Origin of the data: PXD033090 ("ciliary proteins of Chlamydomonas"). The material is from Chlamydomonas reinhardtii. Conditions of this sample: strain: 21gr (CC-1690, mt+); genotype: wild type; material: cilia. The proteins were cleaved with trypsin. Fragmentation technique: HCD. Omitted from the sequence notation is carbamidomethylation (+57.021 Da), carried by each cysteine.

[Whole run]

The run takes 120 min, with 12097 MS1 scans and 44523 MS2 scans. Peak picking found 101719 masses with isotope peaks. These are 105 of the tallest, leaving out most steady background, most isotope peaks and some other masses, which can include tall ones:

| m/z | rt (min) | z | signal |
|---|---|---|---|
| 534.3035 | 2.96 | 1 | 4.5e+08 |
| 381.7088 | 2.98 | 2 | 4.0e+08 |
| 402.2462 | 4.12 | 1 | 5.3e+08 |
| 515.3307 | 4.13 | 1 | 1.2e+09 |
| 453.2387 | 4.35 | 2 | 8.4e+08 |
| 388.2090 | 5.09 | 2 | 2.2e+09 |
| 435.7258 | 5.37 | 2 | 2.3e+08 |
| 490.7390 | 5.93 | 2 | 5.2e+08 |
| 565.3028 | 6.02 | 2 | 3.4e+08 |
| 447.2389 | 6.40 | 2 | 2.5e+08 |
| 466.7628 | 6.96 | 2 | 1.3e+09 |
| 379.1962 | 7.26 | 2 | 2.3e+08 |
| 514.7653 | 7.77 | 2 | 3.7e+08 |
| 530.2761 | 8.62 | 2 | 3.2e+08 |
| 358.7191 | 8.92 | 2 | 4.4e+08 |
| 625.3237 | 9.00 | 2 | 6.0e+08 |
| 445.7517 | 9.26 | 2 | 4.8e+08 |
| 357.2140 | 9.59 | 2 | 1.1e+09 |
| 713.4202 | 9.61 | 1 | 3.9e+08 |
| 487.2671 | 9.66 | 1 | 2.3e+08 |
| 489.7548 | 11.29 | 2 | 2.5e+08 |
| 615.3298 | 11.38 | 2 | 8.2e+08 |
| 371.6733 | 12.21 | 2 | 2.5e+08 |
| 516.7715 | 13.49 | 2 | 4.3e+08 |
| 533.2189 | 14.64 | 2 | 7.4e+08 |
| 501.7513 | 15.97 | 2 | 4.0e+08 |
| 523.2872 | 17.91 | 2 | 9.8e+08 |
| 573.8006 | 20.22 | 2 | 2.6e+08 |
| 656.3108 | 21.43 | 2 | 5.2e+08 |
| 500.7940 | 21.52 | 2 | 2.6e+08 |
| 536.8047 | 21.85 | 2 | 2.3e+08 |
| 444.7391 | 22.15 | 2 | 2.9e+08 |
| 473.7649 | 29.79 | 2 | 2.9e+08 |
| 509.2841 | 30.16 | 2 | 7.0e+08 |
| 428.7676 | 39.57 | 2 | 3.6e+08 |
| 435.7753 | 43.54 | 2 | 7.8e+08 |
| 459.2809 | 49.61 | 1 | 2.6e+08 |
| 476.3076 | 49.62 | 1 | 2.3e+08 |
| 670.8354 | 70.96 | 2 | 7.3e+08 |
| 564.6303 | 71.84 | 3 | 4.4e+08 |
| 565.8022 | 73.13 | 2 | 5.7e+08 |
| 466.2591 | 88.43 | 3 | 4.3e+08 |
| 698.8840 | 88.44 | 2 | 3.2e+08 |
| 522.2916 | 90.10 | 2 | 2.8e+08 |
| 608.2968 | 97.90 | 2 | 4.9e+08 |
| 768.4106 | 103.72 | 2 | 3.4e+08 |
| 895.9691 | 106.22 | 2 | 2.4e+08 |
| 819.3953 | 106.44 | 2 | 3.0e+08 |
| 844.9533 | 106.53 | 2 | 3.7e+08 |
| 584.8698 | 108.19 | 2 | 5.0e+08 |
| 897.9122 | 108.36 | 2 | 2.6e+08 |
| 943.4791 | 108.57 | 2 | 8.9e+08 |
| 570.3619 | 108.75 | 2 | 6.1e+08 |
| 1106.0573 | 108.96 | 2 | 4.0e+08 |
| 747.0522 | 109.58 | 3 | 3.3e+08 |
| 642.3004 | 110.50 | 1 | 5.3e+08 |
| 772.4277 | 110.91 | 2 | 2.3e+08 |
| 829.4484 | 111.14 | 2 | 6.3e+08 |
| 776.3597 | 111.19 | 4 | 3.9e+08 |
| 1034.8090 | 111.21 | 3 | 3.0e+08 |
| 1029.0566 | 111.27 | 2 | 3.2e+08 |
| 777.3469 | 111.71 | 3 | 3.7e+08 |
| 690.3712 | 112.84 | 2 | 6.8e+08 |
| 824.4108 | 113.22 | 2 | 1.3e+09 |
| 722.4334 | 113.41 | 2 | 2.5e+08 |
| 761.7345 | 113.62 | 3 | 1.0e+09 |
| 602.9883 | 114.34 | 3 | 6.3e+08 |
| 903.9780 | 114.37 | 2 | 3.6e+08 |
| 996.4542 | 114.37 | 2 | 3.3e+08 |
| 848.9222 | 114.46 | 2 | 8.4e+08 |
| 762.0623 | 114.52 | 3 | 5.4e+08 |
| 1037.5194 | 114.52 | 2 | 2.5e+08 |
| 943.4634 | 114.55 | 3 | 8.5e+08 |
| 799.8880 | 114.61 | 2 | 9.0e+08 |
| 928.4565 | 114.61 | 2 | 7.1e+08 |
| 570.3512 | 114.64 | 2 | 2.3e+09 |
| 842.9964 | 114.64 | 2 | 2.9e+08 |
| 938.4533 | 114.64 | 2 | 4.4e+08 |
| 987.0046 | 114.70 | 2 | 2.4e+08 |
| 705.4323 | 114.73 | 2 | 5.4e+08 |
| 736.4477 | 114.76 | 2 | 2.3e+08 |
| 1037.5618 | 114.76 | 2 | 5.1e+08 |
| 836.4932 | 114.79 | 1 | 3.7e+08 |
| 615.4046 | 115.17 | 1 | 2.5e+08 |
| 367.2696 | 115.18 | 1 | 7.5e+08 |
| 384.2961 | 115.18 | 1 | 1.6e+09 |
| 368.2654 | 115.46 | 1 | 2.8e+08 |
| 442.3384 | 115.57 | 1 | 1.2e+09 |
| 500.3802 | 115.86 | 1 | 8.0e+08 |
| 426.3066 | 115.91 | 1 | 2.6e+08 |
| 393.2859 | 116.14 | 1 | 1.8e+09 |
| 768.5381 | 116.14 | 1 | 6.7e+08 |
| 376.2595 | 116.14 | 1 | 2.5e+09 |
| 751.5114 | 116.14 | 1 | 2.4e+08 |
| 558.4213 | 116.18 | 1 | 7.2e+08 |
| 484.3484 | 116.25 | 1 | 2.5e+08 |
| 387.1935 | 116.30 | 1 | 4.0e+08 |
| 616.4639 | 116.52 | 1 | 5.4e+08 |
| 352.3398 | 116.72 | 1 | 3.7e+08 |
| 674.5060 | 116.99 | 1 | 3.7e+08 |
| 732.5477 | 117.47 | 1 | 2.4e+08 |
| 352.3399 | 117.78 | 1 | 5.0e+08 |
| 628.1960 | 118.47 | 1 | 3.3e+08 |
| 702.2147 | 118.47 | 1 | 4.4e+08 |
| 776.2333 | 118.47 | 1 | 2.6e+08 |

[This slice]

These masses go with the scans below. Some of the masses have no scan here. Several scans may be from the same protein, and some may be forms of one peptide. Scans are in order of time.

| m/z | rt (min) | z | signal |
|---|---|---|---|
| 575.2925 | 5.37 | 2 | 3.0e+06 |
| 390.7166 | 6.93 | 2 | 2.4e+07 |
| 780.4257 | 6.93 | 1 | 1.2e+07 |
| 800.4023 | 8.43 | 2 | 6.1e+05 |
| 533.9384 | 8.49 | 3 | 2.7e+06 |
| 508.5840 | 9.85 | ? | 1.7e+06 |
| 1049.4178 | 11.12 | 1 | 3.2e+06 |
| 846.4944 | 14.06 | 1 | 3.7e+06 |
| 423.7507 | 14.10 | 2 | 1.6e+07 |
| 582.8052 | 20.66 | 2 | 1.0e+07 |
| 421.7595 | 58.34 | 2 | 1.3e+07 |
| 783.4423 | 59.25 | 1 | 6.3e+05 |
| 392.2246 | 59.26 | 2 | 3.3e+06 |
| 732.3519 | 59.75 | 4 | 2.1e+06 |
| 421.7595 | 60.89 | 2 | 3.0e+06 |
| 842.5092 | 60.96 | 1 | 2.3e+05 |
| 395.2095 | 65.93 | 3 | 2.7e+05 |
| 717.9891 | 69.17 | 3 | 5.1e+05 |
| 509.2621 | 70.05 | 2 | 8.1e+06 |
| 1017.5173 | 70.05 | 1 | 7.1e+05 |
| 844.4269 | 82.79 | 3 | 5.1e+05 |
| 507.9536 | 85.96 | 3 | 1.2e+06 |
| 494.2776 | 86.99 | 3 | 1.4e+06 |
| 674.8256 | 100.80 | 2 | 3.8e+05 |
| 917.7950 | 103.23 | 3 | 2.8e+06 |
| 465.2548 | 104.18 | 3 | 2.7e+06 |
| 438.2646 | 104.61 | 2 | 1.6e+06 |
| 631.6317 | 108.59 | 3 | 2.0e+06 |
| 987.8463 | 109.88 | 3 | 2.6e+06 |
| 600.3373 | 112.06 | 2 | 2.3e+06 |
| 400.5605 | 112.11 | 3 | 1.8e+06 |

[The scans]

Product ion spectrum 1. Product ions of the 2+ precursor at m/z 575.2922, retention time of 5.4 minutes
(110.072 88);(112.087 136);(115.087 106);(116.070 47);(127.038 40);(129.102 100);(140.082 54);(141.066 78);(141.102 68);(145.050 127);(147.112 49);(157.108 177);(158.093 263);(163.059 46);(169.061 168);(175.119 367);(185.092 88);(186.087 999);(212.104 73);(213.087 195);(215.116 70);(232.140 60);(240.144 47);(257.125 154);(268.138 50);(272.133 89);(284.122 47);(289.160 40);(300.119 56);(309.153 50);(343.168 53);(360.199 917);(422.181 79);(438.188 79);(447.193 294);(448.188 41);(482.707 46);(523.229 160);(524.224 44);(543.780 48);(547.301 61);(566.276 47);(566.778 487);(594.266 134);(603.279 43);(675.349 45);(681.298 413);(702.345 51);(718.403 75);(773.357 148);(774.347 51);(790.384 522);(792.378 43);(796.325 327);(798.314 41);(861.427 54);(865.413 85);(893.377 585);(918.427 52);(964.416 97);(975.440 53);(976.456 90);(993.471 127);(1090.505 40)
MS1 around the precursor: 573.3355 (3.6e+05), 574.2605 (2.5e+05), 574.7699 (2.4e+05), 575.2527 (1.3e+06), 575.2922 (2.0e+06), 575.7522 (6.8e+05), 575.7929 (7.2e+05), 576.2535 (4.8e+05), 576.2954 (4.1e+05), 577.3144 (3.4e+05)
Likeliest peptide: RQYVQDAGGR
Confidence: 99%
Source protein: Flagellar associated protein (CHLRE_02g081050v5, A0A2K3E0J7)
Fragment ions:
175.119  y1 +R
232.140  y2 +G
289.160  y3 +G
360.199  y4 +A
603.279  y6 +QD
702.345  y7 +V
865.413  y8 +Y
993.471  y9 +Q
547.301  b4
675.349  b5 +Q
790.384  b6 +D
861.427  b7 +A
918.427  b8 +G
157.108  y1-H2O
158.093  y1-NH3
215.116  y2-NH3
272.133  y3-NH3
343.168  y4-NH3
976.456  y9-NH3
268.138  b2-NH3
773.357  b6-NH3
566.276  parent-H2O++
566.778  parent-NH3++
186.087  int(AGG)
112.087  immonium R-NH3

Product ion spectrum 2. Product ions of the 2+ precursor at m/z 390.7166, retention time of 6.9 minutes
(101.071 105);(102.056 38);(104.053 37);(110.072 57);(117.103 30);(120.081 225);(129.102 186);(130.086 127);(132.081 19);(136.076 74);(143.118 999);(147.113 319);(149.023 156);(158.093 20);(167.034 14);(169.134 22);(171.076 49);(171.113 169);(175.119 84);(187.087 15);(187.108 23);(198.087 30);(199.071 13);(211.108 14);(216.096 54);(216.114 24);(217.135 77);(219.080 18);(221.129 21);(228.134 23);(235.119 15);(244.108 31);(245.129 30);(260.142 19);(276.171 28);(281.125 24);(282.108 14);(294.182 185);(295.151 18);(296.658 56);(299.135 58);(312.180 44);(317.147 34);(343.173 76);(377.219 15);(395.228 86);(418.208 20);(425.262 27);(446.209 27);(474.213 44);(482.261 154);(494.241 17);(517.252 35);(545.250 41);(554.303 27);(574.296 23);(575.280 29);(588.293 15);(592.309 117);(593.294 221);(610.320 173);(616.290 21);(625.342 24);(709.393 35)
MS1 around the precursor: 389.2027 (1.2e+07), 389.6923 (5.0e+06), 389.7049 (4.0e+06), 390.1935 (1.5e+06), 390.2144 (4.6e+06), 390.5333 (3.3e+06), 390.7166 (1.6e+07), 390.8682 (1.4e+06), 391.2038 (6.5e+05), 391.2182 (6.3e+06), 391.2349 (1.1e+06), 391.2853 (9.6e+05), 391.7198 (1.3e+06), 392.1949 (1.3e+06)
Likeliest peptide: AVQSTFK
Confidence: 99%
Source protein: Dynein 14 kDa light chain, flagellar outer arm (Q39591)
Fragment ions:
147.113  y1 +K
294.182  y2 +F
395.228  y3 +T
482.261  y4 +S
610.320  y5 +Q
709.393  y6 +V
171.113  b2 +AV
129.102  y1-H2O
130.086  y1-NH3
276.171  y2-H2O
377.219  y3-H2O
592.309  y5-H2O
593.294  y5-NH3
296.658  y5-H2O++
143.118  a2
198.087  int(QS-H2O)
216.096  int(QS)
228.134  int(VQ)
299.135  int(QST-H2O)
317.147  int(QST)
101.071  immonium Q
120.081  immonium F

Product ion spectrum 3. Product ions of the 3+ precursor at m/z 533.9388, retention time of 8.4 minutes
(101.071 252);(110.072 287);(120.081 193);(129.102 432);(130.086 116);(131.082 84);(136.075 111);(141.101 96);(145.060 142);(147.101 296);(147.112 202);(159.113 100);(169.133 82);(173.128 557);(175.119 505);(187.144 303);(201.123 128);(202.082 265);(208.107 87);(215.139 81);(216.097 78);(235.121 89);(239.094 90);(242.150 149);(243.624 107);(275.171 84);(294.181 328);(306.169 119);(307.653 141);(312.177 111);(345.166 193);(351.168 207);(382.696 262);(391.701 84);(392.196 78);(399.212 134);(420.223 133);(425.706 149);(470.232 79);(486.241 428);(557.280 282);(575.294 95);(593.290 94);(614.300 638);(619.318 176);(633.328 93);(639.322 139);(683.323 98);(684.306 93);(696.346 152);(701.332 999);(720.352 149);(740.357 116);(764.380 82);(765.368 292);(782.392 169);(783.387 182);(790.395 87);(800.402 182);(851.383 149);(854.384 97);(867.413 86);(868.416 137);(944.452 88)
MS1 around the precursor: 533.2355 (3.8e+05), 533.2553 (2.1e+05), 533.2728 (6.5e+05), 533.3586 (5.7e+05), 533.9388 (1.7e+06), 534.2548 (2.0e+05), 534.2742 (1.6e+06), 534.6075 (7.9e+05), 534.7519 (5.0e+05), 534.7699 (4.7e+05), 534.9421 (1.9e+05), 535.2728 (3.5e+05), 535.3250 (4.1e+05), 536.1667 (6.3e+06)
Likeliest peptide: QPHPPVGSVSGASSHR
Confidence: 99%
Source protein: Lebercilin domain-containing protein (CHLRE_14g612750v5, A0A2K3CXC7)
Fragment ions:
175.119  y1 +R
312.177  y2 +H
399.212  y3 +S
486.241  y4 +S
243.624  y4++
614.300  y6 +GA
307.653  y6++
701.332  y7 +S
351.168  y7++
944.452  y10 +GSV
619.318  y13++ +PPV
557.280  b5
800.402  b8 +VGS
683.323  y7-H2O
684.306  y7-NH3
208.107  b2-H2O
345.166  b3-H2O
639.322  b6-NH3
696.346  b7-NH3
782.392  b8-H2O
391.701  b8-H2O++
392.196  b8-NH3++
101.071  a1
145.060  int(GS)
216.097  int(SGA)
235.121  int(PH)
294.181  int(PPV)
110.072  immonium H

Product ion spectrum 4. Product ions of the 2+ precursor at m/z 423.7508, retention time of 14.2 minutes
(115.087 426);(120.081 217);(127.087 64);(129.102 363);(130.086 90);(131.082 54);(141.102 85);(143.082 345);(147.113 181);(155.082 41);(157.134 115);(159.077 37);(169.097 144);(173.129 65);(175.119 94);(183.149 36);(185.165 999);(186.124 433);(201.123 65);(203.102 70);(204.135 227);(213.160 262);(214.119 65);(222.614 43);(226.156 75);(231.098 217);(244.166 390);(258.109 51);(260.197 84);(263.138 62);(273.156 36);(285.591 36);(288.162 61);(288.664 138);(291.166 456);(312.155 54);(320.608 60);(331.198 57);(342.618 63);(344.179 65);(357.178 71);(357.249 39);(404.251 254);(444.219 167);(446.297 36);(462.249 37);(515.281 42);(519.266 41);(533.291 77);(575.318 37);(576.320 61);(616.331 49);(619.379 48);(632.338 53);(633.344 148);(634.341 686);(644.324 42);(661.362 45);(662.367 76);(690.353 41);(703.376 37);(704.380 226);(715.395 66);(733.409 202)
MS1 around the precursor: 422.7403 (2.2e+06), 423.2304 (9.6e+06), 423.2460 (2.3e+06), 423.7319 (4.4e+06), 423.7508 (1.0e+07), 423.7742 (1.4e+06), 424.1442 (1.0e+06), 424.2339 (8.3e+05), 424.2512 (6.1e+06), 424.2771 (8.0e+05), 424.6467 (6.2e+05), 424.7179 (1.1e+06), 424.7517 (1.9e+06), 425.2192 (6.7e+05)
Likeliest peptide: IVTELSGK
Confidence: 99%
Source protein: Dynein 14 kDa light chain, flagellar outer arm (Q39591)
Fragment ions:
147.113  y1 +K
204.135  y2 +G
291.166  y3 +S
404.251  y4 +L
533.291  y5 +E
634.341  y6 +T
733.409  y7 +V
213.160  b2 +IV
129.102  y1-H2O
130.086  y1-NH3
186.124  y2-H2O
273.156  y3-H2O
515.281  y5-H2O
616.331  y6-H2O
715.395  y7-H2O
185.165  a2
173.129  int(VT-CO)
201.123  int(VT)
203.102  int(TE-CO)
231.098  int(TE)
344.179  int(TEL)

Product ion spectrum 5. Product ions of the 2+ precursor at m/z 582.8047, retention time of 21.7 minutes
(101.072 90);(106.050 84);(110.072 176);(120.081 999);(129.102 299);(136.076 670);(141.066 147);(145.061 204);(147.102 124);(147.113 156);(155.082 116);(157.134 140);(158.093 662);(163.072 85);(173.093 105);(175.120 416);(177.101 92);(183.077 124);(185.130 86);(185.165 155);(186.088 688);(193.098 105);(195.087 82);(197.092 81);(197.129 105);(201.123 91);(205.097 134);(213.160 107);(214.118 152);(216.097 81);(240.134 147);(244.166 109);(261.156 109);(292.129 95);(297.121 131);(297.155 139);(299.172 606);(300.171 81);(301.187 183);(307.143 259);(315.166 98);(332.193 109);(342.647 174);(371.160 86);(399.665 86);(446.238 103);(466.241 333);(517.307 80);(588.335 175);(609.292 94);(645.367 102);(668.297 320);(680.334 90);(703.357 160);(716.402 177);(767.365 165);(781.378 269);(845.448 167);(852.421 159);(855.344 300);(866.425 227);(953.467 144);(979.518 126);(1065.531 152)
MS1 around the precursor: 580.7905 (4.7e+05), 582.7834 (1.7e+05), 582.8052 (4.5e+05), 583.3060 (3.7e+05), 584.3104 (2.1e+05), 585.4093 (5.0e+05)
Likeliest peptide: NAIVSAYNANK
Confidence: 99%
Source protein: Flagellar associated protein (CHLRE_02g081050v5, A0A2K3E0J7)
Fragment ions:
147.113  y1 +K
261.156  y2 +N
332.193  y3 +A
446.238  y4 +N
609.292  y5 +Y
680.334  y6 +A
767.365  y7 +S
866.425  y8 +V
979.518  y9 +I
186.088  b2 +NA
299.172  b3 +I
129.102  y1-H2O
315.166  y3-NH3
158.093  a2
136.076  immonium Y

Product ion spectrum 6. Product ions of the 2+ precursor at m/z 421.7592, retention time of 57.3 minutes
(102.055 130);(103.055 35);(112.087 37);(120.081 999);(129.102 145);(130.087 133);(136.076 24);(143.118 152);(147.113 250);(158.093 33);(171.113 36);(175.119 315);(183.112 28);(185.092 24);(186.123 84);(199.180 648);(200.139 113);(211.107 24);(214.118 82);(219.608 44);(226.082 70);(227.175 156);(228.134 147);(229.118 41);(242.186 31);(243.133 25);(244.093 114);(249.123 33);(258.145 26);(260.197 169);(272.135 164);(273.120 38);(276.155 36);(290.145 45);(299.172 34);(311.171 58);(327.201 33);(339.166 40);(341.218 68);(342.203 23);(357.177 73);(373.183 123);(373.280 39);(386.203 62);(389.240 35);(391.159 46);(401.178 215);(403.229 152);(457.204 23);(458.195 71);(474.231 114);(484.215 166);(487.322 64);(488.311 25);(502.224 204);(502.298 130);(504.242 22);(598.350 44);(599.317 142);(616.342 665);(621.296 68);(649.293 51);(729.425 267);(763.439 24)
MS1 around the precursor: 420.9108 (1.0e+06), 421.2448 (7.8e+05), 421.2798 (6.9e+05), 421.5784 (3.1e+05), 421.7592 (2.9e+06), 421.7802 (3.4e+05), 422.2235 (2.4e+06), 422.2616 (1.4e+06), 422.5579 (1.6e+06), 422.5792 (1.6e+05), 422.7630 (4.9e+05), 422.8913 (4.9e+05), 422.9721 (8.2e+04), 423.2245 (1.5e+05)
Likeliest peptide: ILNVLDR
Confidence: 99%
Source protein: Flagellar associated protein (CHLRE_02g081050v5, A0A2K3E0J7)
Fragment ions:
175.119  y1 +R
290.145  y2 +D
403.229  y3 +L
502.298  y4 +V
616.342  y5 +N
729.425  y6 +L
227.175  b2 +IL
341.218  b3 +N
158.093  y1-NH3
272.135  y2-H2O
273.120  y2-NH3
386.203  y3-NH3
599.317  y5-NH3
199.180  a2
327.201  int(LNV)
112.087  immonium R-NH3
Looks chimeric with: RDETFENIIK/3 at m/z 422.22, with y1 147.113, y2 260.197, y3 373.280, b3 401.178, y4 487.322, b4 502.224, b5 649.293, y6 763.439

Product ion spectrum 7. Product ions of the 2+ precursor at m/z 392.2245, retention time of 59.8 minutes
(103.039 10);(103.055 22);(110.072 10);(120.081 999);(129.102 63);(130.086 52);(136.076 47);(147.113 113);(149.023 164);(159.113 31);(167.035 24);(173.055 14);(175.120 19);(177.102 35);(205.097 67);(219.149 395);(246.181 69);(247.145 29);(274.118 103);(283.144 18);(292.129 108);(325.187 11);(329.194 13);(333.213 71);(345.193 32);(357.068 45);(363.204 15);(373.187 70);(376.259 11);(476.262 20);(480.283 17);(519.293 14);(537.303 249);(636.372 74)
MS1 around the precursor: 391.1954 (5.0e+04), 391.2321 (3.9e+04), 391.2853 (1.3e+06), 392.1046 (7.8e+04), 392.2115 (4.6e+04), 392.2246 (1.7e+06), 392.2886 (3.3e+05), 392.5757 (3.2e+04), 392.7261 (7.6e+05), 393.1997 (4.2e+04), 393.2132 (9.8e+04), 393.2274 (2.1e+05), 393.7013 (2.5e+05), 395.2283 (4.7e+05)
Likeliest peptide: FVGFSVK
Confidence: 99%
Source protein: Flagellar associated protein (CHLRE_02g081050v5, A0A2K3E0J7)
Fragment ions:
147.113  y1 +K
246.181  y2 +V
333.213  y3 +S
480.283  y4 +F
537.303  y5 +G
636.372  y6 +V
247.145  b2 +FV
129.102  y1-H2O
130.086  y1-NH3
519.293  y5-H2O
219.149  a2
177.102  int(GF-CO)
205.097  int(GF)
274.118  int(GFS-H2O)
292.129  int(GFS)
120.081  immonium F

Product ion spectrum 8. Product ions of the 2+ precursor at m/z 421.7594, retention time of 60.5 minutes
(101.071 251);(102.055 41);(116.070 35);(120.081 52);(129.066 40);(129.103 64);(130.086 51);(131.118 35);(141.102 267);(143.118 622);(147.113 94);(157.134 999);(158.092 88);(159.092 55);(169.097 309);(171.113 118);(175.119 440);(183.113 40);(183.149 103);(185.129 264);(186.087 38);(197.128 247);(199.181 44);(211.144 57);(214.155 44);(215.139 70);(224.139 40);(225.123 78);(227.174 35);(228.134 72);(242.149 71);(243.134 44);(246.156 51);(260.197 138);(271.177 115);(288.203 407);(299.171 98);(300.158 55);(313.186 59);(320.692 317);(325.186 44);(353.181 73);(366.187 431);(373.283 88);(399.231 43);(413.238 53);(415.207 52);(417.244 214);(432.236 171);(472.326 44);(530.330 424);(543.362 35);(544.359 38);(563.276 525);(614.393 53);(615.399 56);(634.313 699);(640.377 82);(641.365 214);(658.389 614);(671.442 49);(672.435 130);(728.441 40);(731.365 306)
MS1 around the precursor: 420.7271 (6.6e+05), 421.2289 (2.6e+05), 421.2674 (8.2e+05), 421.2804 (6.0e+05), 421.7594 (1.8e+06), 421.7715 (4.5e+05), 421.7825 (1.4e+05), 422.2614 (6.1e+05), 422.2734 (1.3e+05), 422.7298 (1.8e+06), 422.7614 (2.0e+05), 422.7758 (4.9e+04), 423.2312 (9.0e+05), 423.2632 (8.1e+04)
Likeliest peptide: ALQLELR
Confidence: 99%
Source protein: Lebercilin domain-containing protein (CHLRE_14g612750v5, A0A2K3CXC7)
Fragment ions:
175.119  y1 +R
288.203  y2 +L
417.244  y3 +E
530.330  y4 +L
658.389  y5 +Q
185.129  b2 +AL
313.186  b3 +Q
158.092  y1-NH3
271.177  y2-NH3
399.231  y3-H2O
640.377  y5-H2O
641.365  y5-NH3
320.692  y5-H2O++
157.134  a2
214.155  int(LQ-CO)
215.139  int(LE-CO)
225.123  int(LE-H2O)
242.149  int(LQ)
243.134  int(LE)
101.071  immonium Q
102.055  immonium E
Looks chimeric with: LPAMWAR/2 at m/z 422.73, with b2 211.144, y2 246.156, y3 432.236, y4 563.276, y5 634.313, y6 731.365

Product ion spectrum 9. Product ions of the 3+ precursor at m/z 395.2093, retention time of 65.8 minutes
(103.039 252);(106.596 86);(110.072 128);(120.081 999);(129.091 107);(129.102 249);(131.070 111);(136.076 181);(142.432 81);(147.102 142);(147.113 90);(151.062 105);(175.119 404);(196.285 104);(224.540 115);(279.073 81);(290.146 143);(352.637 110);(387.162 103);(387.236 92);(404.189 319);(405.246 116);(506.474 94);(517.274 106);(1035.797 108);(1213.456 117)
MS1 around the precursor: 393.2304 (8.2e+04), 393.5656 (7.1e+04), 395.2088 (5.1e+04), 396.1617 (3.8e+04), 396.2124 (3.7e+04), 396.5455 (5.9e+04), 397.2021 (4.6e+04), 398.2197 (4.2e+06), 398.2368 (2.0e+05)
Likeliest peptide: KLYFDLNDR
Confidence: 99%
Source protein: Dynein 14 kDa light chain, flagellar outer arm (Q39591)
Fragment ions:
175.119  y1 +R
290.146  y2 +D
404.189  y3 +N
517.274  y4 +L
405.246  b3 +KLY
387.162  y3-NH3
387.236  b3-H2O
120.081  immonium F
136.076  immonium Y

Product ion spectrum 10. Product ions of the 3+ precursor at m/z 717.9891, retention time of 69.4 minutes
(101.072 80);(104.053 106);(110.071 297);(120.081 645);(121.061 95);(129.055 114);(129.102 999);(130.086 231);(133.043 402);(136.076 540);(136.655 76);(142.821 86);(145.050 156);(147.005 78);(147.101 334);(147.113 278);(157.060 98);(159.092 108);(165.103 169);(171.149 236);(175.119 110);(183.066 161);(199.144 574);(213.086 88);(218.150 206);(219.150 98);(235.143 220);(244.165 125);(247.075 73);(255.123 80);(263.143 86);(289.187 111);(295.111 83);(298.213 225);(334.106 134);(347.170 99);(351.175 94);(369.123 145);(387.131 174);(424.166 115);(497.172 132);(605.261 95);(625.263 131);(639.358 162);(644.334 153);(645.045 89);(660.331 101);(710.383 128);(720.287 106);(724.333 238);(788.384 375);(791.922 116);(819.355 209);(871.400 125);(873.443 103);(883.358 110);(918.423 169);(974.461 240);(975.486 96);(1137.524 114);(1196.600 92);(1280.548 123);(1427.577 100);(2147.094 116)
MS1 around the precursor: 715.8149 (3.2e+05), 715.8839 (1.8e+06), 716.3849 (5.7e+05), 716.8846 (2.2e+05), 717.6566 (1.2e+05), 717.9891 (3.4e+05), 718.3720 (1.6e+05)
Likeliest peptide: unknown

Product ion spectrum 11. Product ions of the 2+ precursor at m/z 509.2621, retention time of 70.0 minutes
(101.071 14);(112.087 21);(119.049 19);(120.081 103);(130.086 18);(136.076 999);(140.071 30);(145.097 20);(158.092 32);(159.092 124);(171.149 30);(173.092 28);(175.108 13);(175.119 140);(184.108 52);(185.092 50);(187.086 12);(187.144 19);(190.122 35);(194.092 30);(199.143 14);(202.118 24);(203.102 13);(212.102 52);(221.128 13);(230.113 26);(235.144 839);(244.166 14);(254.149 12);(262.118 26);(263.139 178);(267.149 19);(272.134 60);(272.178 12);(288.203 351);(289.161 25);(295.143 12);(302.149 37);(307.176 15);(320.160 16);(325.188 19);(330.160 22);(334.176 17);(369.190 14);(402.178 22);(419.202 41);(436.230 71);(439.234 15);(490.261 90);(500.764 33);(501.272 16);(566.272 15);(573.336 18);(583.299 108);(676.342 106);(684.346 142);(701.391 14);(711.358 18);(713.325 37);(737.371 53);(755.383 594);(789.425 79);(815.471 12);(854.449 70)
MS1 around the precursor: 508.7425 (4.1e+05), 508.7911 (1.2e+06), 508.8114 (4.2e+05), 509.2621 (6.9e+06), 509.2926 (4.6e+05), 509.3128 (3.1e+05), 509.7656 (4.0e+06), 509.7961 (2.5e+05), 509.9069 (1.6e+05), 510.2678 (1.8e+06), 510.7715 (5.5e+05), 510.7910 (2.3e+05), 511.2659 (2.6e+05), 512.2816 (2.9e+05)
Likeliest peptide: YVATFFNR
Confidence: 99%
Source protein: Flagellar associated protein (CHLRE_02g081050v5, A0A2K3E0J7)
Fragment ions:
175.119  y1 +R
289.161  y2 +N
436.230  y3 +F
583.299  y4 +F
684.346  y5 +T
755.383  y6 +A
854.449  y7 +V
263.139  b2 +YV
334.176  b3 +A
158.092  y1-NH3
272.134  y2-NH3
419.202  y3-NH3
566.272  y4-NH3
737.371  y6-H2O
369.190  y6-H2O++
235.144  a2
145.097  int(AT-CO)
173.092  int(AT)
262.118  int(FN)
267.149  int(FF-CO)
295.143  int(FF)
302.149  int(ATF-H2O)
320.160  int(ATF)
112.087  immonium R-NH3
120.081  immonium F
136.076  immonium Y

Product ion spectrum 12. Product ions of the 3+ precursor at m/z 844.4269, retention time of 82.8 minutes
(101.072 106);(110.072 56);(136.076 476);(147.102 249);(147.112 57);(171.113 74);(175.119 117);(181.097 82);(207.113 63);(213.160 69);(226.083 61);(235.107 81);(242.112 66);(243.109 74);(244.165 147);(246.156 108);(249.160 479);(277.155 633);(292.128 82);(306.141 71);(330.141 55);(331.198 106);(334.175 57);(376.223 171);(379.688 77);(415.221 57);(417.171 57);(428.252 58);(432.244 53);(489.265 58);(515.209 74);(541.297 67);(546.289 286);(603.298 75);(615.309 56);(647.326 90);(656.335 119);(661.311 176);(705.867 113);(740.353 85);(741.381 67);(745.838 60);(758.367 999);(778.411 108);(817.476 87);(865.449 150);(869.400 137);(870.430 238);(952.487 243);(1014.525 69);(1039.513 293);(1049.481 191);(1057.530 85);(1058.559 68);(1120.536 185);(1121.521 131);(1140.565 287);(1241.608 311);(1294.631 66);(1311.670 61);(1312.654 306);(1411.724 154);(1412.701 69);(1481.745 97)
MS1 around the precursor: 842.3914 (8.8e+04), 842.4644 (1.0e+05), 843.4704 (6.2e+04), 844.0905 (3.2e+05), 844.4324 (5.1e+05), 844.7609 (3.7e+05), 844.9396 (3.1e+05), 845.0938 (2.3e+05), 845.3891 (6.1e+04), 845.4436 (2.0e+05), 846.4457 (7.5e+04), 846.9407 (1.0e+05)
Likeliest peptide: SSNQSPLRPGSSLVAYQPN(+0.98)GGTSPK with an M+1 precursor
Confidence: 90%
Source protein: Lebercilin domain-containing protein (CHLRE_14g612750v5, A0A2K3CXC7)
Fragment ions:
147.112  y1 +K
244.165  y2 +P
331.198  y3 +S
432.244  y4 +T
489.265  y5 +G
546.289  y6 +G
661.311  y7 +N(+0.98)
758.367  y8 +P
379.688  y8++
1049.481  y10 +YQ
1120.536  y11 +A
1057.530  y21++
417.171  b4
870.430  b8
1311.670  b13
656.335  b13++
705.867  b14++ +V
1481.745  b15 +A
741.381  b15++
415.221  y4-NH3
740.353  y8-H2O
869.400  y9-NH3
1294.631  b13-NH3
647.326  b13-H2O++
171.113  int(VA)
207.113  int(AY-CO)
213.160  int(LV)
235.107  int(AY)
242.112  int(PGS)
243.109  int(NQ)
292.128  int(YQ)
330.141  int(SNQ)
334.175  int(VAY)
515.209  int(PN(+0.98)GGTS)
541.297  int(PGSSLV)
101.072  immonium Q
136.076  immonium Y

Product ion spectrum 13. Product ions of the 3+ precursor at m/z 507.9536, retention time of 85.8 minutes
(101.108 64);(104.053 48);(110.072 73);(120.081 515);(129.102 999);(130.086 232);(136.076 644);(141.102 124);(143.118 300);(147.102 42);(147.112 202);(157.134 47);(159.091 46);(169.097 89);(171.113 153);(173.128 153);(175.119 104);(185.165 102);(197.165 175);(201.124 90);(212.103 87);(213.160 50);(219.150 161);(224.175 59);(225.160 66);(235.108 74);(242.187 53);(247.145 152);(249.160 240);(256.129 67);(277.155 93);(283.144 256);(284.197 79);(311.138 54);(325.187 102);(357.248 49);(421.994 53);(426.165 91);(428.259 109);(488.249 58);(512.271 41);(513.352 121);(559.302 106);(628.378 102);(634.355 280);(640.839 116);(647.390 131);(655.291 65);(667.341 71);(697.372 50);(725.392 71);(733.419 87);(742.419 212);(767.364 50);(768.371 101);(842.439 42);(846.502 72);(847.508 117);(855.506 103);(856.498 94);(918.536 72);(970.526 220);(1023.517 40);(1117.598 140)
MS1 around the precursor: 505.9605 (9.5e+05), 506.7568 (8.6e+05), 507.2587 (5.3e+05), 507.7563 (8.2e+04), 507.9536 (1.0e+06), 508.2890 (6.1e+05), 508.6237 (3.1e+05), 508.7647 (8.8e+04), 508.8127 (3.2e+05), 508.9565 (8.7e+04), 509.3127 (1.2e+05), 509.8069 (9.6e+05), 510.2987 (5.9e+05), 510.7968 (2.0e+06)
Compared with scan 9, this peptide measures about 338.23 Da heavier. Shifted by that mass: scan 9's y1 to 513.352 (y4 here), y2 to 628.378 (y5 here), y3 to 742.419 (y6 here), y4 to 855.506 (y7 here).
Likeliest peptide: KLYFDLNDRPLK
Confidence: 99%
Source protein: Dynein 14 kDa light chain, flagellar outer arm (Q39591)
Fragment ions:
147.112  y1 +K
357.248  y3 +PL
513.352  y4 +R
628.378  y5 +D
742.419  y6 +N
855.506  y7 +L
428.259  y7++
970.526  y8 +D
1117.598  y9 +F
559.302  y9++
640.839  y10++ +Y
697.372  y11++ +L
242.187  b2 +KL
667.341  b5 +YFD
129.102  y1-H2O
130.086  y1-NH3
725.392  y6-NH3
224.175  b2-H2O
225.160  b2-NH3
101.108  a1
426.165  int(YFD)
120.081  immonium F
136.076  immonium Y

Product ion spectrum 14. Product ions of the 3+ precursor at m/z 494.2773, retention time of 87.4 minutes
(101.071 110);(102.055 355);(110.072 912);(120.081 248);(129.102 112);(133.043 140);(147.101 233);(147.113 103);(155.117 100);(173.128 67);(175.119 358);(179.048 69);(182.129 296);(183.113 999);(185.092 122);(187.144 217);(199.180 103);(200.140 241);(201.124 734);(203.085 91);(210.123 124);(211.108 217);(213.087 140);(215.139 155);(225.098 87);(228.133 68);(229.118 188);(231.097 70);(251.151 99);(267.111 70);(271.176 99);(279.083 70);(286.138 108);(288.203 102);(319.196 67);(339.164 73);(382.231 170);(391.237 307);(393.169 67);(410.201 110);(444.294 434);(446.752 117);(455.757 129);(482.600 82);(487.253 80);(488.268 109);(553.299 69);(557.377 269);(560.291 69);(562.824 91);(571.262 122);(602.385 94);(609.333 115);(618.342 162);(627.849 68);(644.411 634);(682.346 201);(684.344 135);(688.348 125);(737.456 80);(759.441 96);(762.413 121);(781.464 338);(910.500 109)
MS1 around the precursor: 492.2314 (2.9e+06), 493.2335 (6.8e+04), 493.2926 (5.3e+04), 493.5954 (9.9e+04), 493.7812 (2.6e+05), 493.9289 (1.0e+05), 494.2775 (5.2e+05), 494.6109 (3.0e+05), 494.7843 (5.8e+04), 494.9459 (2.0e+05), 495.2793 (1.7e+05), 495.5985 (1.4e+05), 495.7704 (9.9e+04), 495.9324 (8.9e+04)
Likeliest peptide: QVETLEHSLGVLR
Confidence: 99%
Source protein: Lebercilin domain-containing protein (CHLRE_14g612750v5, A0A2K3CXC7)
Fragment ions:
175.119  y1 +R
288.203  y2 +L
444.294  y4 +GV
557.377  y5 +L
644.411  y6 +S
781.464  y7 +H
391.237  y7++
910.500  y8 +E
455.757  y8++
562.824  y10++ +TL
228.133  b2 +QV
271.176  y2-NH3
382.231  y7-H2O++
446.752  y8-H2O++
618.342  y11-H2O++
210.123  b2-H2O
211.108  b2-NH3
339.164  b3-H2O
553.299  b5-H2O
682.346  b6-H2O
410.201  b7-H2O++
101.071  a1
200.140  a2
488.268  parent-H2O+++
173.128  int(SL-CO)
183.113  int(SL-H2O)
187.144  int(TL-CO)
201.124  int(SL)
213.087  int(ET-H2O)
215.139  int(TL)
225.098  int(HS)
229.118  int(VE)
231.097  int(ET)
102.055  immonium E
110.072  immonium H

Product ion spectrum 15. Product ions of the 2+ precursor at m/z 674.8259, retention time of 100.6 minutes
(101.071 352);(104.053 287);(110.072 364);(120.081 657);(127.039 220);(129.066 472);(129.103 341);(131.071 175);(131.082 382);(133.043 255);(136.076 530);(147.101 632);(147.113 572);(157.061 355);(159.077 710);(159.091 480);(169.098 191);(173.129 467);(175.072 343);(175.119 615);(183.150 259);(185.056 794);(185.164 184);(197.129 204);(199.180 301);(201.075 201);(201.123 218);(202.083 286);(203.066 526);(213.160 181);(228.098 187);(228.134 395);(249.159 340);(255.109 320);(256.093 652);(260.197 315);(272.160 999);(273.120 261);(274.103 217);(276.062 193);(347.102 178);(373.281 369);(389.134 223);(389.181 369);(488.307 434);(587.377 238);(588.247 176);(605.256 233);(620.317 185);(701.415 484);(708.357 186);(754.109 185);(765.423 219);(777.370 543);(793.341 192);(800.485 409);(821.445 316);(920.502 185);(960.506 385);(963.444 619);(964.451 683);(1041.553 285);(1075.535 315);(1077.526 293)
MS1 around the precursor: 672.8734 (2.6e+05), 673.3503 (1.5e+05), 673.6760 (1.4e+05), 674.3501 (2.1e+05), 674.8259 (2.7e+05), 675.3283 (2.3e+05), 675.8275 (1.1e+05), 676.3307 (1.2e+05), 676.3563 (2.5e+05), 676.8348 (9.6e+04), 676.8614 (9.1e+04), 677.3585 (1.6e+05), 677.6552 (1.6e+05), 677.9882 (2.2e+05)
Likeliest peptide: N(+0.98)SADCVNVDLLK
Confidence: 98%
Source protein: Flagellar associated protein (CHLRE_02g081050v5, A0A2K3E0J7)
Fragment ions:
147.113  y1 +K
260.197  y2 +L
373.281  y3 +L
488.307  y4 +D
587.377  y5 +V
701.415  y6 +N
800.485  y7 +V
960.506  y8 +C
1075.535  y9 +D
203.066  b2 +N(+0.98)S
274.103  b3 +A
389.134  b4 +D
129.103  y1-H2O
185.056  b2-H2O
256.093  b3-H2O
175.072  a2
347.102  int(ADC)
133.043  immonium C(cam)

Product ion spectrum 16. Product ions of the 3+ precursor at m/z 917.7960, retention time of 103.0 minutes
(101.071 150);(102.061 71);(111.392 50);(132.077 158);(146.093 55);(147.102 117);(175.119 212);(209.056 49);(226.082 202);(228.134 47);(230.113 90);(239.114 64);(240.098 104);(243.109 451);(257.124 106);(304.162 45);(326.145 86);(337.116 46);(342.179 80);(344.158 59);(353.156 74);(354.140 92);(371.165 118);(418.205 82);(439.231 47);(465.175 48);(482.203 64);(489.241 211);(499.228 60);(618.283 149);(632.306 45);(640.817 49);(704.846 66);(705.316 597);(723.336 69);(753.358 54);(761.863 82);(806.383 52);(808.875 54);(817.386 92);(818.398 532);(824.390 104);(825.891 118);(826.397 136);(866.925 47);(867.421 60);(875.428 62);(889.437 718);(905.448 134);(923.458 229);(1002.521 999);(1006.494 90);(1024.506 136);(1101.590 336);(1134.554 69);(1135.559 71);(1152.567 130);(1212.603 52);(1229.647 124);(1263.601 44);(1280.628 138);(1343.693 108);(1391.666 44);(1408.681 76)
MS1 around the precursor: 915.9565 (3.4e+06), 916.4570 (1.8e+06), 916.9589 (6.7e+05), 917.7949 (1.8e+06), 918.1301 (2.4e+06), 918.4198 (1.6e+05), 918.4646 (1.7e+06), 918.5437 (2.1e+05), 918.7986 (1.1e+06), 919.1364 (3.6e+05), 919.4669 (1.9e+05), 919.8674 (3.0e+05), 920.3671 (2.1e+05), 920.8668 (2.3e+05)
Likeliest peptide: NQTLEHTVTQQQNQVLALSEANER
Confidence: 99%
Source protein: Lebercilin domain-containing protein (CHLRE_14g612750v5, A0A2K3CXC7)
Fragment ions:
175.119  y1 +R
304.162  y2 +E
418.205  y3 +N
489.241  y4 +A
618.283  y5 +E
705.316  y6 +S
818.398  y7 +L
889.437  y8 +A
1002.521  y9 +L
1101.590  y10 +V
1229.647  y11 +Q
1343.693  y12 +N
243.109  b2 +NQ
344.158  b3 +T
723.336  b6 +LEH
824.390  b7 +T
923.458  b8 +V
1024.506  b9 +T
1152.567  b10 +Q
1280.628  b11 +Q
640.817  b11++
1408.681  b12 +Q
704.846  b12++
761.863  b13++ +N
825.891  b14++ +Q
875.428  b15++ +V
226.082  b2-NH3
326.145  b3-H2O
439.231  b4-H2O
806.383  b7-H2O
905.448  b8-H2O
1006.494  b9-H2O
1134.554  b10-H2O
1263.601  b11-NH3
632.306  b11-NH3++
1391.666  b12-NH3
753.358  b13-NH3++
817.386  b14-NH3++
228.134  int(QV)
230.113  int(QT)
239.114  int(HT)
257.124  int(QQ)
342.179  int(NQV)
371.165  int(QQN)
499.228  int(QQQN)
101.071  immonium Q
826.397  b14++ isotope
1135.559  b10-H2O isotope

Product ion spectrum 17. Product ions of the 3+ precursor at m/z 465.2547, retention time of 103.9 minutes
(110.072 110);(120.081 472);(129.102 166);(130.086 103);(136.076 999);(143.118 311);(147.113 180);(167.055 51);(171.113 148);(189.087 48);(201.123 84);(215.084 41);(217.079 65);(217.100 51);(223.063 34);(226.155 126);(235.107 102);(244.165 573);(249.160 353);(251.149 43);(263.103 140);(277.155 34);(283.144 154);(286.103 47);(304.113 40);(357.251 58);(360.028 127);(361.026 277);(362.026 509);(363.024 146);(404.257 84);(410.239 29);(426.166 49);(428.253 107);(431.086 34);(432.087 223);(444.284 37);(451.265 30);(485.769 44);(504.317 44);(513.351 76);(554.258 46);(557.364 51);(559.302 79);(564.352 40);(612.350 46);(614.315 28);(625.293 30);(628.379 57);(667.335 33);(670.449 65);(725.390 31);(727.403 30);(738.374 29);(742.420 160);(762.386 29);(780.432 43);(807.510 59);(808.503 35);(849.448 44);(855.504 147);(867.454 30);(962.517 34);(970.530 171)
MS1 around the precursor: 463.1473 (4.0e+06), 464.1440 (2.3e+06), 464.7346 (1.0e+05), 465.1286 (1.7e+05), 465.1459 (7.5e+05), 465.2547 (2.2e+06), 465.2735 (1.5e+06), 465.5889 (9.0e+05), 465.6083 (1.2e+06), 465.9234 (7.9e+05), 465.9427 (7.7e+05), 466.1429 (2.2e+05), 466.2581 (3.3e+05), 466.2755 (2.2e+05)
Relative to scan 13, the neutral mass is about 128.10 Da lighter. The peaks in common include that scan's y3, y4, y5, y6, y7, y7++, y8 and y9++.
Likeliest peptide: LYFDLNDRPLK
Confidence: 98%
Source protein: Dynein 14 kDa light chain, flagellar outer arm (Q39591)
Fragment ions:
147.113  y1 +K
357.251  y3 +PL
513.351  y4 +R
628.379  y5 +D
742.420  y6 +N
855.504  y7 +L
428.253  y7++
970.530  y8 +D
485.769  y8++
559.302  y9++ +F
277.155  b2 +LY
129.102  y1-H2O
130.086  y1-NH3
725.390  y6-NH3
249.160  a2
235.107  int(FD-CO)
263.103  int(FD)
426.166  int(YFD)
120.081  immonium F
136.076  immonium Y
Looks chimeric with: VASESLHLLSLPK/3 at m/z 465.27, with b2 171.113, y2 244.165, y4 444.284, y5 557.364, y6 670.449, y7 807.510

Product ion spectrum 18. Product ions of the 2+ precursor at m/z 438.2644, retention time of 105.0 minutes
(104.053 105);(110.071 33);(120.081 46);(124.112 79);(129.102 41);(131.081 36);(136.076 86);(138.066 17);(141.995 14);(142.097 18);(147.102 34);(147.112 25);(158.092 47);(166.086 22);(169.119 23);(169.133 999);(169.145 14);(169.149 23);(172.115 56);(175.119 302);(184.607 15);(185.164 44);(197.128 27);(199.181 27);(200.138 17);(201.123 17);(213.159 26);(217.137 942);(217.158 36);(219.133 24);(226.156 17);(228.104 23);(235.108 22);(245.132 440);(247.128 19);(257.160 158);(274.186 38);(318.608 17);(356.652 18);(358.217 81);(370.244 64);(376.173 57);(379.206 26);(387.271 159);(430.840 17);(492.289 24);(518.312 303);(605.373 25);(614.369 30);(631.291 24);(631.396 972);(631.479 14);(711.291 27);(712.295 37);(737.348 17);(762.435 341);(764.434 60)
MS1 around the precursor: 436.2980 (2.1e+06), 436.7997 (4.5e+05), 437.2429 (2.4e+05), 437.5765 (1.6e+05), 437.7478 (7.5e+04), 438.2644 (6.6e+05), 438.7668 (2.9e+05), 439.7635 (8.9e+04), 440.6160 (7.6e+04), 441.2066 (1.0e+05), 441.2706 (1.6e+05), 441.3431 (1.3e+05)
Likeliest peptide: IMLMIVR
Confidence: 99%
Source protein: Lebercilin domain-containing protein (CHLRE_14g612750v5, A0A2K3CXC7)
Fragment ions:
175.119  y1 +R
274.186  y2 +V
387.271  y3 +I
518.312  y4 +M
631.396  y5 +L
762.435  y6 +M
245.132  b2 +IM
358.217  b3 +L
158.092  y1-NH3
257.160  y2-NH3
370.244  y3-NH3
614.369  y5-NH3
217.137  a2
185.164  int(IV-CO)
213.159  int(IV)
376.173  int(MLM)
104.053  immonium M

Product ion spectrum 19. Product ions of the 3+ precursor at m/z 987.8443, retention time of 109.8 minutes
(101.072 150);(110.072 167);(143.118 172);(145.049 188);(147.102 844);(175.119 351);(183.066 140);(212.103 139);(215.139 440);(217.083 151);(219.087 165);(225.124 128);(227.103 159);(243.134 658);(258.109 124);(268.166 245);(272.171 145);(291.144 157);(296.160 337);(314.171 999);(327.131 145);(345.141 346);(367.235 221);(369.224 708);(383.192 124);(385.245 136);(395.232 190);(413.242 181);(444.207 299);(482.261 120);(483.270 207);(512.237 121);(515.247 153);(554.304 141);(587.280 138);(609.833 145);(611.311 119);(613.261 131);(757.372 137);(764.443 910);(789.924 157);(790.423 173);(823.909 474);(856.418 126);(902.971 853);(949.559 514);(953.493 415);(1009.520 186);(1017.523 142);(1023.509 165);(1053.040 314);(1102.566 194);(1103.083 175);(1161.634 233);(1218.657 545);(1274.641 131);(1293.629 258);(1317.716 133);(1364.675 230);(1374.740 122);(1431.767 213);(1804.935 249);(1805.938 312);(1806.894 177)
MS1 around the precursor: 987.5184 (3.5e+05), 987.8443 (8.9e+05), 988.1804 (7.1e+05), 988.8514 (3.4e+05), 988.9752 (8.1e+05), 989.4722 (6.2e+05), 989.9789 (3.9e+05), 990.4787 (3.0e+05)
Likeliest peptide: no reliable match

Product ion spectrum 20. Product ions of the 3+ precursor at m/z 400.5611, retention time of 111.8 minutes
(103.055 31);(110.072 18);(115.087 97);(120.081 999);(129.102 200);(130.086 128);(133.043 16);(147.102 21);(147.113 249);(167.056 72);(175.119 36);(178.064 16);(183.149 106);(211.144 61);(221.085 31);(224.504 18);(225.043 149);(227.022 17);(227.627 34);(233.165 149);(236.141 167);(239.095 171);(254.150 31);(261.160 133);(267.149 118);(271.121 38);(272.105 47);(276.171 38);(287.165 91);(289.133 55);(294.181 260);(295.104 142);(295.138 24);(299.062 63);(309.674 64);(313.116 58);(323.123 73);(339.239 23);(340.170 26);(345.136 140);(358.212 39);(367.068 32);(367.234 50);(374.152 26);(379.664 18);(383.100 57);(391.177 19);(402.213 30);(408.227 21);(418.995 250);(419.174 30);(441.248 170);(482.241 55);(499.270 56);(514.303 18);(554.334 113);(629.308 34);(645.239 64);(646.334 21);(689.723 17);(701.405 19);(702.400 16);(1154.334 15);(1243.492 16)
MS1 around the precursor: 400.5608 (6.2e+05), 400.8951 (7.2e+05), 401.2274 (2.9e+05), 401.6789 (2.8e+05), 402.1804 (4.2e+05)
Likeliest peptide: CKPIFLFFK
Confidence: 99%
Source protein: Dynein 14 kDa light chain, flagellar outer arm (Q39591)
Fragment ions:
147.113  y1 +K
294.181  y2 +F
441.248  y3 +F
554.334  y4 +L
701.405  y5 +F
289.133  b2 +CK
499.270  b4 +PI
646.334  b5 +F
129.102  y1-H2O
130.086  y1-NH3
276.171  y2-H2O
271.121  b2-H2O
272.105  b2-NH3
482.241  b4-NH3
629.308  b5-NH3
133.043  a1
183.149  int(PI-CO)
211.144  int(PI)
233.165  int(IF-CO)
261.160  int(IF)
339.239  int(KPI)
358.212  int(PIF)
408.227  int(FLF)
120.081  immonium F

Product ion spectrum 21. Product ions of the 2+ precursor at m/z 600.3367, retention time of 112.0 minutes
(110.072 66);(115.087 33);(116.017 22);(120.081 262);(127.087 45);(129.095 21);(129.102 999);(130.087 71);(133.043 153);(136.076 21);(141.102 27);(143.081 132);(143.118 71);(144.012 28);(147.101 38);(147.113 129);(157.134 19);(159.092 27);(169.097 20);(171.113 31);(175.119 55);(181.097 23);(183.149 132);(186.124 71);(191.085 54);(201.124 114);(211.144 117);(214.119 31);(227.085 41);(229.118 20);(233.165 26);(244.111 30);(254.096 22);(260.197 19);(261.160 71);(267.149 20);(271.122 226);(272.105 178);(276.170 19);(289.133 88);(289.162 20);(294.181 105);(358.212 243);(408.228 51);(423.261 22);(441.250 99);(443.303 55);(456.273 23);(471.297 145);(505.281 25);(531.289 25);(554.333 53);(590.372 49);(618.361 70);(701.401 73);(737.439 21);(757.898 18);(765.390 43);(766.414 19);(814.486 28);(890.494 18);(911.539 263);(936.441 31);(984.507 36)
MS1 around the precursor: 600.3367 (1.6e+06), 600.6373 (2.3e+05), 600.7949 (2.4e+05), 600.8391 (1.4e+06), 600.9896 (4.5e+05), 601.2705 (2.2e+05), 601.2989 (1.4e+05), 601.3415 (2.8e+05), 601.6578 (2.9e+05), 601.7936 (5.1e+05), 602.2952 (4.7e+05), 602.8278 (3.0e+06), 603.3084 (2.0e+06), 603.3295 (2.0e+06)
The same neutral mass as scan 20, in a different charge state and at about the same time. The peaks in common include that scan's b2, y1, y2, y3, y4 and y5.
Likeliest peptide: CKPIFLFFK
Confidence: 99%
Source protein: Dynein 14 kDa light chain, flagellar outer arm (Q39591)
Fragment ions:
147.113  y1 +K
294.181  y2 +F
441.250  y3 +F
554.333  y4 +L
701.401  y5 +F
814.486  y6 +I
911.539  y7 +P
456.273  y7++
289.133  b2 +CK
129.102  y1-H2O
130.087  y1-NH3
276.170  y2-H2O
271.122  b2-H2O
272.105  b2-NH3
133.043  a1
358.212  int(PIF)
408.228  int(FLF)
471.297  int(PIFL)
618.361  int(PIFLF)
120.081  immonium F

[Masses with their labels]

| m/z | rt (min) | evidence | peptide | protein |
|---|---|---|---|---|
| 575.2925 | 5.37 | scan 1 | RQYVQDAGGR | Flagellar associated protein (A0A2K3E0J7) |
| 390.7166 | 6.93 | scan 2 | AVQSTFK | Dynein 14 kDa light chain, flagellar outer arm (Q39591) |
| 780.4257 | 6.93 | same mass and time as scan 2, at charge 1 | AVQSTFK | Dynein 14 kDa light chain, flagellar outer arm (Q39591) |
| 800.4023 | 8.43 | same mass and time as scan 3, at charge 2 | QPHPPVGSVSGASSHR | Lebercilin domain-containing protein (A0A2K3CXC7) |
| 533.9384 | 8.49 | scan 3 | QPHPPVGSVSGASSHR | Lebercilin domain-containing protein (A0A2K3CXC7) |
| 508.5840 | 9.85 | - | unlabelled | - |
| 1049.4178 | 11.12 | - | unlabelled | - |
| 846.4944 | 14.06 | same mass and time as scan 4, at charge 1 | IVTELSGK | Dynein 14 kDa light chain, flagellar outer arm (Q39591) |
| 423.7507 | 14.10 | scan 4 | IVTELSGK | Dynein 14 kDa light chain, flagellar outer arm (Q39591) |
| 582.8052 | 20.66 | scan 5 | NAIVSAYNANK | Flagellar associated protein (A0A2K3E0J7) |
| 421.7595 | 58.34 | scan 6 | ILNVLDR | Flagellar associated protein (A0A2K3E0J7) |
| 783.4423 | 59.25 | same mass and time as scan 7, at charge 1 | FVGFSVK | Flagellar associated protein (A0A2K3E0J7) |
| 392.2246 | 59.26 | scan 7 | FVGFSVK | Flagellar associated protein (A0A2K3E0J7) |
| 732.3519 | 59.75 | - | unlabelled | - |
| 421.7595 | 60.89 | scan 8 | ALQLELR | Lebercilin domain-containing protein (A0A2K3CXC7) |
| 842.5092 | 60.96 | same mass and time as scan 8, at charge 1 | ALQLELR | Lebercilin domain-containing protein (A0A2K3CXC7) |
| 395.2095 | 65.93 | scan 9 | KLYFDLNDR | Dynein 14 kDa light chain, flagellar outer arm (Q39591) |
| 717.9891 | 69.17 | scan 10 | unlabelled | - |
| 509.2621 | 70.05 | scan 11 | YVATFFNR | Flagellar associated protein (A0A2K3E0J7) |
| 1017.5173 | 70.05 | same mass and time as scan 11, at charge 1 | YVATFFNR | Flagellar associated protein (A0A2K3E0J7) |
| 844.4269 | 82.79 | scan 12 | SSNQSPLRPGSSLVAYQPN(+0.98)GGTSPK with an M+1 precursor | Lebercilin domain-containing protein (A0A2K3CXC7) |
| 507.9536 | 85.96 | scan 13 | KLYFDLNDRPLK | Dynein 14 kDa light chain, flagellar outer arm (Q39591) |
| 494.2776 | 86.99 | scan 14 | QVETLEHSLGVLR | Lebercilin domain-containing protein (A0A2K3CXC7) |
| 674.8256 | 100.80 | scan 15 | N(+0.98)SADCVNVDLLK | Flagellar associated protein (A0A2K3E0J7) |
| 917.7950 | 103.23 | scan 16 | NQTLEHTVTQQQNQVLALSEANER | Lebercilin domain-containing protein (A0A2K3CXC7) |
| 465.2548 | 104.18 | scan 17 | LYFDLNDRPLK | Dynein 14 kDa light chain, flagellar outer arm (Q39591) |
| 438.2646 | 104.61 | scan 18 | IMLMIVR | Lebercilin domain-containing protein (A0A2K3CXC7) |
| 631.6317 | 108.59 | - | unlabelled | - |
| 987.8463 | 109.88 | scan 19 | unlabelled | - |
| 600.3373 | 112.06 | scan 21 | CKPIFLFFK | Dynein 14 kDa light chain, flagellar outer arm (Q39591) |
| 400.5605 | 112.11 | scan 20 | CKPIFLFFK | Dynein 14 kDa light chain, flagellar outer arm (Q39591) |

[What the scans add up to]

- Scans 1, 5, 6, 7, 11 and 15: 6 peptides of Flagellar associated protein (CHLRE_02g081050v5, A0A2K3E0J7). These scans cover residues 25-36, 135-141, 178-184, 210-217, 226-236 and 282-291 of its 529 residues.
- Scans 2, 4, 9, 13, 17, 20 and 21: 6 peptides of Dynein 14 kDa light chain, flagellar outer arm (Q39591). These scans cover residues 39-57, 76-84 and 103-110 of its 129 residues.
- Scans 3, 8, 12, 14, 16 and 18: 6 peptides of Lebercilin domain-containing protein (CHLRE_14g612750v5, A0A2K3CXC7). These scans cover residues 9-33, 147-170, 201-213, 257-263, 314-320 and 555-570 of its 589 residues.